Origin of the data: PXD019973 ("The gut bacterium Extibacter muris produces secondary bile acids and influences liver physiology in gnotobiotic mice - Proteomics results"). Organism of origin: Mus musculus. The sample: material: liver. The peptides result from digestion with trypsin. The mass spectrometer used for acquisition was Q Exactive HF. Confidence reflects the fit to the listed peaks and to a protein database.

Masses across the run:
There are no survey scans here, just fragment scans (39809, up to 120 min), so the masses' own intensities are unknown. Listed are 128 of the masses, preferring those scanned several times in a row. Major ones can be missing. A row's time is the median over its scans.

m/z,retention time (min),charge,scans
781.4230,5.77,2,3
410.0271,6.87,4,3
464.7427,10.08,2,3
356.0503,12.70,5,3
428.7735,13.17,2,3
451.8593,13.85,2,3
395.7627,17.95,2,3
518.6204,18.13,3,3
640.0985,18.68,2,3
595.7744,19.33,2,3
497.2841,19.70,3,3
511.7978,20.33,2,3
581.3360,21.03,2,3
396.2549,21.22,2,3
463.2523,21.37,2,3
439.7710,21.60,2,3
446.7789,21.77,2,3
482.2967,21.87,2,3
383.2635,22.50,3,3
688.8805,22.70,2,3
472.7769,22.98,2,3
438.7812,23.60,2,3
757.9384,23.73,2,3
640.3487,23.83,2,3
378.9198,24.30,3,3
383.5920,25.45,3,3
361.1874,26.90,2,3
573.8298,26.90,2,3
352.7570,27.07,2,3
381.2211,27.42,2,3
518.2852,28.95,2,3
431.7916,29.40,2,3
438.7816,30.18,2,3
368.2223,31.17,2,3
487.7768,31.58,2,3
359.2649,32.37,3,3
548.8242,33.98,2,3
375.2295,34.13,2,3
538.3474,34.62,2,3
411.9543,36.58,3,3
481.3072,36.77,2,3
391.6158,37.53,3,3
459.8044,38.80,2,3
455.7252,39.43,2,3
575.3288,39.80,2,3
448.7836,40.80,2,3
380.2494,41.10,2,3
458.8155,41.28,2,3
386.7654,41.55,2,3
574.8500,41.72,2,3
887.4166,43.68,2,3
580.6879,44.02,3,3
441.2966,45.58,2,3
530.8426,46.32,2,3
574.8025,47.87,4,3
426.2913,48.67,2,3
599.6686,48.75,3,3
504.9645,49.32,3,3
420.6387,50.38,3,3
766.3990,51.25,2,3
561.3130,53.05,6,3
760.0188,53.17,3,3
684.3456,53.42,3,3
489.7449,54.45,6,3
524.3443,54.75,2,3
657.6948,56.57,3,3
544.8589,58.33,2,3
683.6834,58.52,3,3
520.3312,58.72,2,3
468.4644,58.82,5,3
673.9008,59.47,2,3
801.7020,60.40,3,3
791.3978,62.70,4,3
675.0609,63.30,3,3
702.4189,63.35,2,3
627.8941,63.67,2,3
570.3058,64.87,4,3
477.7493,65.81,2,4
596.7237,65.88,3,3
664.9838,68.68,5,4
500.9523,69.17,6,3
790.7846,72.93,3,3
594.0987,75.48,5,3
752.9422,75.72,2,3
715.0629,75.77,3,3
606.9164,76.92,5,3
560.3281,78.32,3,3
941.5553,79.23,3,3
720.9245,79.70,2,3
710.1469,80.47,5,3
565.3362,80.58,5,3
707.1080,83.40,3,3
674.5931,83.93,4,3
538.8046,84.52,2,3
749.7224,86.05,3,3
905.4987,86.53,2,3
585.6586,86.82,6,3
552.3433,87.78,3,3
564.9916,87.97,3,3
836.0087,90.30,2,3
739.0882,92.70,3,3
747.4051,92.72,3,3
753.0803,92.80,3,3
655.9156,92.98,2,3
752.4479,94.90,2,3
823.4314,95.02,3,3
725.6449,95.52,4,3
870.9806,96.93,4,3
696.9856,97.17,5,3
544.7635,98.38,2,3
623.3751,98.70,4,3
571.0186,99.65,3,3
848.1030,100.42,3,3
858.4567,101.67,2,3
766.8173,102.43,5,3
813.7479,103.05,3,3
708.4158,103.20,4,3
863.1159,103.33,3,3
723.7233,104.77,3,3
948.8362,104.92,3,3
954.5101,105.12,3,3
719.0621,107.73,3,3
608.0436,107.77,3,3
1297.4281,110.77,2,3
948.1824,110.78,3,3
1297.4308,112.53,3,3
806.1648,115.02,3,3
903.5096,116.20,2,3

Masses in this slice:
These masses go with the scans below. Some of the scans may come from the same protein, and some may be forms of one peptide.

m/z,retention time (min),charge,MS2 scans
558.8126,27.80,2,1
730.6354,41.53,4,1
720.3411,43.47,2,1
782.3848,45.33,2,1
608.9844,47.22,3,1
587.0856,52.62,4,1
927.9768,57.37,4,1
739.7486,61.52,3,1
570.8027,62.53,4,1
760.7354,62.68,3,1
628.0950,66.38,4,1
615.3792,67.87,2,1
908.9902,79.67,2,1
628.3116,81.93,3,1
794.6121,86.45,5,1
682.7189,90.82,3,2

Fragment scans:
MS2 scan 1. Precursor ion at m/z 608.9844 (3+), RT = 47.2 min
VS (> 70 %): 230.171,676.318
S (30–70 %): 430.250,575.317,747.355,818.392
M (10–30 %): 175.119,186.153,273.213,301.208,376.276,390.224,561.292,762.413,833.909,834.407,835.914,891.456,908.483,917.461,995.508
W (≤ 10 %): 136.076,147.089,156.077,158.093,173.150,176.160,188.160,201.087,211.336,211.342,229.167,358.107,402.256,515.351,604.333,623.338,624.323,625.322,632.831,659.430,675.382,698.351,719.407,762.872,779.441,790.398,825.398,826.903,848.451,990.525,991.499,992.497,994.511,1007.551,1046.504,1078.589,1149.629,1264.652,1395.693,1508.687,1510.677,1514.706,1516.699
Proposed peptide: [+229.1629]-AEMDAAVESC[+57.0215]K[+229.1629]R 0.99
Ion assignments: tag ion at 230.171, b4 at 676.318, b5 at 747.355, b6 at 818.392, y8++ at 575.317, b2 at 430.250, y1 at 175.119, y4++ at 390.224, b1 at 301.208, a1 at 273.213, b3 at 561.292, y4-NH3 at 762.413, y5 at 908.483, b7 at 917.461, y5-NH3 at 891.456, y10++ at 698.351, a2 at 402.256, y4 at 779.441, y7 at 1078.589, y6 at 1007.551, y8 at 1149.629, y11++ at 762.872, y9 at 1264.652, y2-NH3 at 515.351, y9++ at 632.831, b8 at 1046.504, a6 at 790.398, y6-NH3 at 990.525, y1-NH3 at 158.093, y3-NH3 at 675.382, y10 at 1395.693, y9-NH3++ at 624.323

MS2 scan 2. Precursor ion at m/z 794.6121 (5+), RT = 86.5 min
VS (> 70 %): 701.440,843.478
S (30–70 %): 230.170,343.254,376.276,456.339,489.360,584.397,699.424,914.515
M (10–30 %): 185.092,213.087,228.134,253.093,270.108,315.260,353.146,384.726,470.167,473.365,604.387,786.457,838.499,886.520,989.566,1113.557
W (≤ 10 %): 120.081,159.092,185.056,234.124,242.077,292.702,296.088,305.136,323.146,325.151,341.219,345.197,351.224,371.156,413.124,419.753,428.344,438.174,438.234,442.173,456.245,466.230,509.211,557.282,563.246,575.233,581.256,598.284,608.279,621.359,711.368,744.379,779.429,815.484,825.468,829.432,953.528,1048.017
Proposed peptide: [+229.1629]-LLQDSGAPDGTLNIIHGQHDAVNFIC[+57.0215]DHPDIK[+229.1629] 0.99
Ion assignments: y4 at 701.440, b6 at 843.478, y2 at 489.360, b2 at 456.339, b4 at 699.424, b1 at 343.254, tag ion at 230.170, b7 at 914.515, y1 at 376.276, b3 at 584.397, PD internal at 213.087, a7 at 886.520, b5 at 786.457, y3 at 604.387, y5 at 838.499, PD-CO internal at 185.092, PDG internal at 270.108, a1 at 315.260, y7 at 1113.557, LN internal at 228.134, HD internal at 253.093, PDGT internal at 371.156, a6 at 815.484, b6-H2O at 825.468, PDGTLN internal at 598.284, y10++ at 744.379, y5++ at 419.753, immonium F at 120.081, GQHD internal at 438.174, HGQ internal at 323.146, a2 at 428.344, y12++ at 829.432, y4++ at 351.224, y6 at 953.528, y7++ at 557.282, y16++ at 1048.017, LNI internal at 341.219, C[+57.0215]DH internal at 413.124

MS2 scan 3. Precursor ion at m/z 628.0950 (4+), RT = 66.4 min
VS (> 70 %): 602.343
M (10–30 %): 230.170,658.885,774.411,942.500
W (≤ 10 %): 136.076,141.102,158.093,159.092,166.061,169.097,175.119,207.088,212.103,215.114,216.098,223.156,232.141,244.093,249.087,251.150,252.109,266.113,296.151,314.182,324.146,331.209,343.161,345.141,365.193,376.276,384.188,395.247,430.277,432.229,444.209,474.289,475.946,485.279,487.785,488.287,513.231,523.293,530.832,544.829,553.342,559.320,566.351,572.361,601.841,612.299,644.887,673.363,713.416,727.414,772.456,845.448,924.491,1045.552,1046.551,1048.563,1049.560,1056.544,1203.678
Proposed peptide: [+229.1629]-SDK[+229.1629]WIDIHNPATNEVVGR 0.99
Ion assignments: b6++ at 602.343, y9 at 942.500, b7++ at 658.885, y7 at 774.411, tag ion at 230.170, b4++ at 488.287, b2 at 432.229, y8 at 845.448, y4 at 430.277, HN internal at 252.109, y6 at 673.363, y1 at 175.119, b3++ at 395.247, IH internal at 251.150, b5++ at 544.829, b6 at 1203.678, y3 at 331.209, y5 at 559.320, TNE internal at 345.141, PA-CO internal at 141.102, y10 at 1056.544, b9+++ at 523.293, y2 at 232.141, y1-NH3 at 158.093, PATNE internal at 513.231, TN internal at 216.098, b3-NH3 at 772.456, NEV internal at 343.161, immonium W at 159.092, NE internal at 244.093, PA internal at 169.097, IHN internal at 365.193, TNEV internal at 444.209, y2-NH3 at 215.114, y9-H2O at 924.491, y3-NH3 at 314.182, PATNEV internal at 612.299, b8+++ at 485.279, NPAT internal at 384.188, b8++ at 727.414, NP internal at 212.103, IH-CO internal at 223.156

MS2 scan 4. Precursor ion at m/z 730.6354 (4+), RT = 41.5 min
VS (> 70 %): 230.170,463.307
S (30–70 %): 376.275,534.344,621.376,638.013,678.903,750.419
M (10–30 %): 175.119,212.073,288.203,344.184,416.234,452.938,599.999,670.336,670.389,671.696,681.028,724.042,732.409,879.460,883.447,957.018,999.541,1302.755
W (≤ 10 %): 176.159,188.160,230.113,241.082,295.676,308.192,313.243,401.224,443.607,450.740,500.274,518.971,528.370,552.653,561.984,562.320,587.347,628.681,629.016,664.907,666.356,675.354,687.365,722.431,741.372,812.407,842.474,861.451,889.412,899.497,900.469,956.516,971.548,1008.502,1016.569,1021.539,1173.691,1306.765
Proposed peptide: [+229.1629]-ADRDAAAVK[+229.1629]PTENNEEESASK[+229.1629] 0.99
Ion assignments: tag ion at 230.170, y2 at 463.307, y4 at 621.376, y3 at 534.344, y1 at 376.275, b9++ at 678.903, b14+++ at 638.013, y5 at 750.419, b9-NH3++ at 670.389, b2 at 416.234, b4++ at 344.184, y6 at 879.460, b13+++ at 599.999, b15+++ at 681.028, b9+++ at 452.938, y5-H2O at 732.409, b8 at 999.541, b4-NH3 at 670.336, b7-NH3 at 883.447, b16+++ at 724.042, b14++ iso1 at 957.018, b13++ at 899.497, b12++ at 842.474, b12+++ iso1 at 562.320, b7 at 900.469, b14++ at 956.516, b12+++ at 561.984, b8++ at 500.274, b4 at 687.365, b5-NH3 at 741.372, y7 at 1008.502, y6-H2O at 861.451, b6-NH3 at 812.407, b7++ at 450.740, AVK[+229.1629] internal at 528.370, a8 at 971.548, b11+++ at 518.971

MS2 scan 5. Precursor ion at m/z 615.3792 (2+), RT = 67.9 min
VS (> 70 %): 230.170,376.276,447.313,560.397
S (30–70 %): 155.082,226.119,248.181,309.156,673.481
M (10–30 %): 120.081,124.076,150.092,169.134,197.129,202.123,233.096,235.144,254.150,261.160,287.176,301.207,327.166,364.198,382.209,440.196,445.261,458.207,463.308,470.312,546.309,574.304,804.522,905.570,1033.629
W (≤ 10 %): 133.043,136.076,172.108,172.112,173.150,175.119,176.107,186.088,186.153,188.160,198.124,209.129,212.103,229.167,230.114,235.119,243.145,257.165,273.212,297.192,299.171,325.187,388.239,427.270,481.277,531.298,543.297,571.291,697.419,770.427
Proposed peptide: VPGATMLLAK[+229.1629] 0.99
Ion assignments: tag ion at 230.170, y2 at 447.313, y3 at 560.397, y1 at 376.276, PGA internal at 226.119, y4 at 673.481, y5 at 804.522, PGAT internal at 327.166, a2 at 169.134, b2 at 197.129, b3 at 254.150, PGATM internal at 458.207, y6 at 905.570, y8 at 1033.629, GAT internal at 230.114, a4 at 297.192, PGATML internal at 571.291, b4 at 325.187, GAT-H2O internal at 212.103

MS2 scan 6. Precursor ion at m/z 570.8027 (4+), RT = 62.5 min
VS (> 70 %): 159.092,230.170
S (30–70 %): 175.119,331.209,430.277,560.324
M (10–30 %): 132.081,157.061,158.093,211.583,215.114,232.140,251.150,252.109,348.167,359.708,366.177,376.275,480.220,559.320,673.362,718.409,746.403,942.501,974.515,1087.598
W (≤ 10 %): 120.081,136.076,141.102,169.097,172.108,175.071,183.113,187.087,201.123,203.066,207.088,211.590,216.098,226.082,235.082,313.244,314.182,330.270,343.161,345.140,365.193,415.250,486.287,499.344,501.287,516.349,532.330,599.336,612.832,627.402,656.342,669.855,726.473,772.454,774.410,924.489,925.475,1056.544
Relative to scan 3, the neutral mass is about 229.17 Da lighter. Recurring here: scan 3's y2, y3, y4, y5, y6, y7, y9 and y10. Shifted by that mass, divided by the ion's charge: scan 3's b2 to 203.066, b6 to 974.515, b8++ to 612.832.
Proposed peptide: SDK[+229.1629]WIDIHNPATNEVVGR 0.99
Ion assignments: tag ion at 230.170, immonium W at 159.092, b3 at 560.324, y3 at 331.209, y1 at 175.119, y4 at 430.277, b6 at 974.515, HN internal at 252.109, DIH internal at 366.177, y2 at 232.140, y9 at 942.501, y1-NH3 at 158.093, b4 at 746.403, y6 at 673.362, y2-NH3 at 215.114, IH internal at 251.150, a4 at 718.409, y5 at 559.320, DIHN internal at 480.220, b7 at 1087.598, y7 at 774.410, b2 at 203.066, b9++ at 669.855, y10 at 1056.544, TN internal at 216.098, b4-NH3++ at 365.193, a3 at 532.330, DK[+229.1629]WI internal at 772.454, y3-NH3 at 314.182, TNE internal at 345.140, a2 at 175.071, NEV internal at 343.161, y9-NH3 at 925.475, y6-NH3 at 656.342, PA internal at 169.097, PA-CO internal at 141.102, b8++ at 612.832, y9-H2O at 924.489

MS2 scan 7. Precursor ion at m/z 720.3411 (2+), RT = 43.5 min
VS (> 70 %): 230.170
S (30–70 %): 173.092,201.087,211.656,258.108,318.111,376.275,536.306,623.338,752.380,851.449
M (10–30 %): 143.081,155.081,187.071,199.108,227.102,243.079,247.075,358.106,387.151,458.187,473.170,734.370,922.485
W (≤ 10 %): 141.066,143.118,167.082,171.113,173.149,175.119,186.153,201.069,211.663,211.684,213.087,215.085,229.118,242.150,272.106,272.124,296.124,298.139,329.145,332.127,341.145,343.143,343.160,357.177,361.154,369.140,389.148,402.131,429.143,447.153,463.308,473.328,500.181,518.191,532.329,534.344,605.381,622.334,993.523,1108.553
Proposed peptide: AEMDAAVESC[+57.0215]K[+229.1629] 0.99
Ion assignments: tag ion at 230.170, y3 at 623.338, y4 at 752.380, b2 at 201.087, y1 at 376.275, a2 at 173.092, MDA internal at 318.111, y5 at 851.449, DAA internal at 258.108, y2 at 536.306, DA internal at 187.071, y6 at 922.485, MD internal at 247.075, y4-H2O at 734.370, AA internal at 143.081, y7 at 993.523, MDAA internal at 389.148, b4-H2O at 429.143, AV-CO internal at 143.118, b5-H2O at 500.181, AV internal at 171.113, b3 at 332.127, b4 at 447.153, VE internal at 229.118, AAV internal at 242.150, DAAV internal at 357.177, b5 at 518.191, y8 at 1108.553

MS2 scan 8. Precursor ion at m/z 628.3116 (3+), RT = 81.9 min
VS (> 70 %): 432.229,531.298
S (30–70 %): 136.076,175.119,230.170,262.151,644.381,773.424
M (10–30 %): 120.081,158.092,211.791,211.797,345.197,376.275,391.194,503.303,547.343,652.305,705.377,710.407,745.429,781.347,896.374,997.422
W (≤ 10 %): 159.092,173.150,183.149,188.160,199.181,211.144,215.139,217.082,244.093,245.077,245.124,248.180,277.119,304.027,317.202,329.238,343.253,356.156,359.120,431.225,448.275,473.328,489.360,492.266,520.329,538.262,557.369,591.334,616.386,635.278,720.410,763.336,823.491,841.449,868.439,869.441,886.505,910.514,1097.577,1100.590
Proposed peptide: [+229.1629]-SDVLELTDENFESR 0.99
Ion assignments: b2 at 432.229, b3 at 531.298, tag ion at 230.170, b4 at 644.381, b5 at 773.424, y1 at 175.119, y2 at 262.151, immonium F at 120.081, y6 at 781.347, y5 at 652.305, y7 at 896.374, a3 at 503.303, y1-NH3 at 158.092, y8 at 997.422, a5 at 745.429, y3 at 391.194, TD internal at 217.082, a4 at 616.386, y4 at 538.262, LT internal at 215.139, y2-NH3 at 245.124, DE internal at 245.077, EN internal at 244.093, y6-H2O at 763.336, FE internal at 277.119, y5-NH3 at 635.278, DEN internal at 359.120, b6 at 886.505, b1 at 317.202

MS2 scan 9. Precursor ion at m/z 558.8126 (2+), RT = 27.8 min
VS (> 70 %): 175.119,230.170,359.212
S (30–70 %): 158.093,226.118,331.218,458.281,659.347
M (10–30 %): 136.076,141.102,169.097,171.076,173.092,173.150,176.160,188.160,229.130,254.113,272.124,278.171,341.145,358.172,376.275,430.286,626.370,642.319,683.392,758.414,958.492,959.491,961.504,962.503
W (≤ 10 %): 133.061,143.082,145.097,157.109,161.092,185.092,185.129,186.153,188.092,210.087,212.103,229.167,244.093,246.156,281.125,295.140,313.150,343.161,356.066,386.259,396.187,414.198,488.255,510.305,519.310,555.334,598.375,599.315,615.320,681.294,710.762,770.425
Proposed peptide: [+229.1629]-EVPAGSTAR 0.99
Ion assignments: tag ion at 230.170, b1 at 359.212, y1 at 175.119, b2 at 458.281, y7 at 659.347, PAG internal at 226.118, a1 at 331.218, y1-NH3 at 158.093, y8 at 758.414, a2 at 430.286, b5 at 683.392, y2-NH3 at 229.130, b4 at 626.370, y7-NH3 at 642.319, TA internal at 173.092, PA internal at 169.097, PA-CO internal at 141.102, y2 at 246.156, b6 at 770.425, TA-CO internal at 145.097, PAGS internal at 313.150, b3 at 555.334, PAGST internal at 414.198, a4 at 598.375, y1-H2O at 157.109

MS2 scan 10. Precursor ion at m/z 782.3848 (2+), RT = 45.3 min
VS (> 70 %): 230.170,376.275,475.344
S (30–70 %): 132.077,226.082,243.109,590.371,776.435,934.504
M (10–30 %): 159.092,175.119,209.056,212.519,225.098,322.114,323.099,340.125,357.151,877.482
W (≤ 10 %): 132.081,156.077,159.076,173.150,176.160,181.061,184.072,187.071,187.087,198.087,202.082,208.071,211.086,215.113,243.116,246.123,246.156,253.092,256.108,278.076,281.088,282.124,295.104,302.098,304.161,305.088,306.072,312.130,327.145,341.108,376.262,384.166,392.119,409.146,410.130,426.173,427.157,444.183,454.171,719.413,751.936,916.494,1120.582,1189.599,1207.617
Proposed peptide: NQNSWGTGEDVK[+229.1629] 0.99
Ion assignments: y2 at 475.344, y1 at 376.275, tag ion at 230.170, b2 at 243.109, b2-NH3 at 226.082, y7 at 934.504, y3 at 590.371, y5 at 776.435, immonium W at 159.092, b3-NH3 at 340.125, y6 at 877.482, b2-H2O at 225.098, b3 at 357.151, y4 at 719.413, y7-H2O at 916.494, y8 at 1120.582, GT internal at 159.076, NS internal at 202.082, NS-H2O internal at 184.072, b4 at 444.183, y9 at 1207.617, GED internal at 302.098, b4-H2O at 426.173, a2 at 215.113, y9-H2O at 1189.599, b4-NH3 at 427.157, GE internal at 187.071

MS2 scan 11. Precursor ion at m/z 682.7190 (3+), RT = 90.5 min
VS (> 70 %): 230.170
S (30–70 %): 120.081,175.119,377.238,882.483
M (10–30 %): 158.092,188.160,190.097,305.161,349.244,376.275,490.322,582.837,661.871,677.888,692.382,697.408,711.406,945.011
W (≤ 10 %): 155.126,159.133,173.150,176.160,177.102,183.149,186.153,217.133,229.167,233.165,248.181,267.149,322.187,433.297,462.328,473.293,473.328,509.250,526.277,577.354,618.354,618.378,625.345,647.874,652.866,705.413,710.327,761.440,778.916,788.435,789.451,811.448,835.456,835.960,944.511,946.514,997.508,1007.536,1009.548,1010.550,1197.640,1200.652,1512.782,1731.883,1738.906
Proposed peptide: [+229.1629]-FISDK[+229.1629]DASVVGFFR 0.99
Ion assignments: tag ion at 230.170, immonium F at 120.081, y8 at 882.483, b1 at 377.238, y1 at 175.119, b6++ at 582.837, b8++ at 661.871, b4 at 692.382, b2 at 490.322, y2-NH3 at 305.161, a1 at 349.244, b9++ at 711.406, y10++ at 677.888, y1-NH3 at 158.092, b8-H2O++ at 652.866, b11++ at 789.451, b7++ at 618.354, y4 at 526.277, y9 at 997.508, b3 at 577.354, y5 at 625.345, y7 at 811.448, a2 at 462.328, DK[+229.1629] internal at 473.293, y12++ at 778.916, y2 at 322.187, y13++ at 835.456, y4-NH3 at 509.250

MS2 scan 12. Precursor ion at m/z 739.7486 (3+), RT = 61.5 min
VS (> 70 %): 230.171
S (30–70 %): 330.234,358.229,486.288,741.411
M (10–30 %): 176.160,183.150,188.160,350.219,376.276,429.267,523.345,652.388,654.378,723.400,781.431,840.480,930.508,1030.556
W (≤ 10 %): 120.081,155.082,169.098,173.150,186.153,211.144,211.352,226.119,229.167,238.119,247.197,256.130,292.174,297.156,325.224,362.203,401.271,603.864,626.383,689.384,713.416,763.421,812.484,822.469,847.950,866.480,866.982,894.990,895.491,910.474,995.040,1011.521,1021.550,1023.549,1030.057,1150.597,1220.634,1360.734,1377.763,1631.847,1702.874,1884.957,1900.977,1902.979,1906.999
Proposed peptide: [+229.1629]-QAGPASVPLRTEEEFK[+229.1629] 0.99
Ion assignments: tag ion at 230.171, b1 at 358.229, a1 at 330.234, b3 at 486.288, b6 at 741.411, b2 at 429.267, y1 at 376.276, y2 at 523.345, b7 at 840.480, b6-H2O at 723.400, b5 at 654.378, y15++ at 930.508, PL-CO internal at 183.150, y3 at 652.388, y4 at 781.431, y6 at 1011.521, a2 at 401.271, PL internal at 211.144, a7 at 812.484, a6 at 713.416, y14++ iso1 at 895.491, y9-NH3 at 1360.734, y5 at 910.474, a5 at 626.383, b7-H2O at 822.469, AGP internal at 226.119, y14++ at 894.990, b14++ at 847.950, PAS-H2O internal at 238.119, y9++ at 689.384, immonium F at 120.081, y13++ iso1 at 866.982, y9 at 1377.763, y4-H2O at 763.421, PAS internal at 256.130, AGPA internal at 297.156, GP internal at 155.082, y7-NH3 at 1150.597, PA internal at 169.098, b10++ at 603.864, y13++ at 866.480

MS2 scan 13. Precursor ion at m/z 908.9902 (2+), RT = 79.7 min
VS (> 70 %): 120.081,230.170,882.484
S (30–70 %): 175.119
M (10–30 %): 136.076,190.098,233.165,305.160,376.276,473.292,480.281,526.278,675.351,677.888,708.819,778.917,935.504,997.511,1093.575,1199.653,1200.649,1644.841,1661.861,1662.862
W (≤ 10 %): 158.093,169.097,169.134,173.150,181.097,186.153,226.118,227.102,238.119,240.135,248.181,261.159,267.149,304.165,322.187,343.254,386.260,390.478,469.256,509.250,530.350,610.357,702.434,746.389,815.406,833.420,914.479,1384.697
Compared with scan 11, this peptide measures about 229.17 Da lighter. The peaks in common include that scan's y1, y2, y4, y8, y9, y10++ and y12++. Shifted by that mass: that scan's b2 to 261.159.
Proposed peptide: FISDK[+229.1629]DASVVGFFR 0.99
Ion assignments: tag ion at 230.170, y8 at 882.484, immonium F at 120.081, y1 at 175.119, a2 at 233.165, b6 at 935.504, y2-NH3 at 305.160, y10++ at 677.888, b8 at 1093.575, y4 at 526.278, SDK[+229.1629]D internal at 675.351, y12++ at 778.917, y9 at 997.511, DK[+229.1629] internal at 473.292, y1-NH3 at 158.093, VGF internal at 304.165, y2 at 322.187, y3 at 469.256, y4-NH3 at 509.250, b2 at 261.159

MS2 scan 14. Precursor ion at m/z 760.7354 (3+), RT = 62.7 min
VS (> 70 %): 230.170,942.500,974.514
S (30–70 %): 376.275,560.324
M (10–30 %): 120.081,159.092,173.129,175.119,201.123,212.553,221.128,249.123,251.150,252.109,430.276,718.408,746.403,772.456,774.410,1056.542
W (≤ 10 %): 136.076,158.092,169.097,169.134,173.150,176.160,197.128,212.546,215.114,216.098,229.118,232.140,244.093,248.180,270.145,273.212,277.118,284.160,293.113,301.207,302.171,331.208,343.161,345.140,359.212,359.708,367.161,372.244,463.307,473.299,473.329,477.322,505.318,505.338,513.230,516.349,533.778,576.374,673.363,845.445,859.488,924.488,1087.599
Same neutral mass as scan 6, in a different charge state and at about the same time. The peaks in common include scan 6's y1, y2, y3, y4, y6, y7, y9 and y10.
Proposed peptide: SDK[+229.1629]WIDIHNPATNEVVGR 0.99
Ion assignments: tag ion at 230.170, y9 at 942.500, b6 at 974.514, b3 at 560.324, y10 at 1056.542, immonium W at 159.092, HN internal at 252.109, ID-CO internal at 201.123, y1 at 175.119, b4 at 746.403, DK[+229.1629]WI internal at 772.456, IH internal at 251.150, y4 at 430.276, a4 at 718.408, y7 at 774.410, b7 at 1087.599, PATNE internal at 513.230, y8 at 845.445, y3 at 331.208, b5 at 859.488, TNE internal at 345.140, y9-H2O at 924.488, TN internal at 216.098, PA internal at 169.097, PAT internal at 270.145, y6 at 673.363, y2-NH3 at 215.114, NE internal at 244.093, NEV internal at 343.161, y1-NH3 at 158.092, y2 at 232.140, ID internal at 229.118

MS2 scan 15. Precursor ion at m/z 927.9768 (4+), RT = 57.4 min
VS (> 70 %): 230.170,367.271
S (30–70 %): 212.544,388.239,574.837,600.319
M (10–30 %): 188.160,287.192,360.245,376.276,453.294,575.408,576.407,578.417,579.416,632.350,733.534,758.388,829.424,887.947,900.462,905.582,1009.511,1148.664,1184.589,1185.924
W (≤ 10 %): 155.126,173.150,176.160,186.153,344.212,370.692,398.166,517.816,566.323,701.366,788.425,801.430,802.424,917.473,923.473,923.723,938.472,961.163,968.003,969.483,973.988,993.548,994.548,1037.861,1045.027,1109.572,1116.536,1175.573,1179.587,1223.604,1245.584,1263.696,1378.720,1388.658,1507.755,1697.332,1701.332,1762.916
Proposed peptide: [+229.1629]-GTPDTGAASEEK[+229.1629]GDTAAALEDDNEGDK[+229.1629]K[+229.1629] 0.99
Ion assignments: tag ion at 230.170, y2++ at 367.271, b2 at 388.239, b4 at 600.319, y6++ at 574.837, a2 at 360.245, b14++ at 887.947, y1 at 376.276, y7++ at 632.350, b17++ at 1009.511, y2 at 733.534, y4++ at 453.294, b1 at 287.192, y4 at 905.582, b7 at 829.424, b6 at 758.388, b8 at 900.462, y6 at 1148.664, b5 at 701.366, parent-NH3++++ at 923.723, y8 at 1378.720, b18++ at 1045.027, b21++ at 1223.604, b15++ at 938.472, b10 at 1116.536, b11 at 1245.584, b9-H2O at 969.483, y6-NH3++ at 566.323, b16++ at 973.988, y7 at 1263.696, y9 at 1507.755, y5++ at 517.816, y14++ at 968.003, a7 at 801.430, parent-H2O++++ at 923.473, y12 at 1762.916

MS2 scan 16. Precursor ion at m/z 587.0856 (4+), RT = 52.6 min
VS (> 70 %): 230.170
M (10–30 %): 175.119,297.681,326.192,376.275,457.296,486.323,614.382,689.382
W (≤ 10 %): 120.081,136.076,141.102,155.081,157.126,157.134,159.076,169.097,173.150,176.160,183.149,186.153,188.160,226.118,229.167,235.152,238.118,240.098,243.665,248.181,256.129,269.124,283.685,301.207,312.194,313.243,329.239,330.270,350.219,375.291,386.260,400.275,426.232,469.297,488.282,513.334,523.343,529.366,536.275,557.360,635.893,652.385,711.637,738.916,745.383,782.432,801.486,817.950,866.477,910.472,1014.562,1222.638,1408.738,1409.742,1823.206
Relative to scan 12, the neutral mass is about 128.09 Da heavier. The peaks in common include that scan's y1, y2, y3, y5, y9++ and y13++. Moved by the same mass: that scan's b1 to 486.323 (b2 here), b2 to 557.360 (b3 here), b3 to 614.382 (b4 here).
Proposed peptide: K[+229.1629]QAGPASVPLRTEEEFK[+229.1629] 0.98
Ion assignments: tag ion at 230.170, y1 at 376.275, y9++ at 689.382, b2 at 486.323, b4 at 614.382, immonium F at 120.081, y11++ at 782.432, AGP internal at 226.118, y2 at 523.343, b3 at 557.360, a1 at 330.270, y12++ at 817.950, PAS-H2O internal at 238.118, y13++ at 866.477, b2-NH3++ at 235.152, y10++ at 738.916, b2++ at 243.665, PAS internal at 256.129, a3 at 529.366, b2-NH3 at 469.297, y3 at 652.385, y5 at 910.472

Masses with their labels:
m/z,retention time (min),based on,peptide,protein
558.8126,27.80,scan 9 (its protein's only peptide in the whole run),[+229.1629]-EVPAGSTAR,Phactr4 (rests on one peptide)
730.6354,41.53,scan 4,[+229.1629]-ADRDAAAVK[+229.1629]PTENNEEESASK[+229.1629],Eif5b
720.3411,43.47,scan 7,AEMDAAVESC[+57.0215]K[+229.1629],Aldh6a1
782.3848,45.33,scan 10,NQNSWGTGEDVK[+229.1629],Lmnb1
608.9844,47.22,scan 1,[+229.1629]-AEMDAAVESC[+57.0215]K[+229.1629]R,Aldh6a1
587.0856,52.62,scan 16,K[+229.1629]QAGPASVPLRTEEEFK[+229.1629],Pdia3
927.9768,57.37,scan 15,[+229.1629]-GTPDTGAASEEK[+229.1629]GDTAAALEDDNEGDK[+229.1629]K[+229.1629],Eif5b
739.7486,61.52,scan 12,[+229.1629]-QAGPASVPLRTEEEFK[+229.1629],Pdia3
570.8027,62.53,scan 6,SDK[+229.1629]WIDIHNPATNEVVGR,Aldh6a1
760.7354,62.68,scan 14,SDK[+229.1629]WIDIHNPATNEVVGR,Aldh6a1
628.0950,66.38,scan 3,[+229.1629]-SDK[+229.1629]WIDIHNPATNEVVGR,Aldh6a1
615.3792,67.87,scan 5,VPGATMLLAK[+229.1629],Aldh6a1
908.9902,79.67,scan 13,FISDK[+229.1629]DASVVGFFR,Pdia3
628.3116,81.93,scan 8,[+229.1629]-SDVLELTDENFESR,Pdia3
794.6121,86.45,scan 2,[+229.1629]-LLQDSGAPDGTLNIIHGQHDAVNFIC[+57.0215]DHPDIK[+229.1629],Aldh6a1
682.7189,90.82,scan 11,[+229.1629]-FISDK[+229.1629]DASVVGFFR,Pdia3

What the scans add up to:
- Scans 1, 2, 3, 5, 6, 7 and 14: 5 peptides of Methylmalonate-semialdehyde/malonate-semialdehyde dehydrogenase [acylating], mitochondrial (Aldh6a1, Q9EQ20). These scans cover residues 53-70, 77-88 and 214-255 of its 535 residues.
- Scans 4 and 15: 2 peptides of Eukaryotic translation initiation factor 5B (Eif5b, Q05D44). These scans cover residues 74-94 and 286-313 of its 1216 residues.
- Scans 8, 11, 12, 13 and 16: 4 peptides of Protein disulfide-isomerase A3 (Pdia3, P27773). These scans cover residues 25-38, 130-146 and 148-161 of its 505 residues.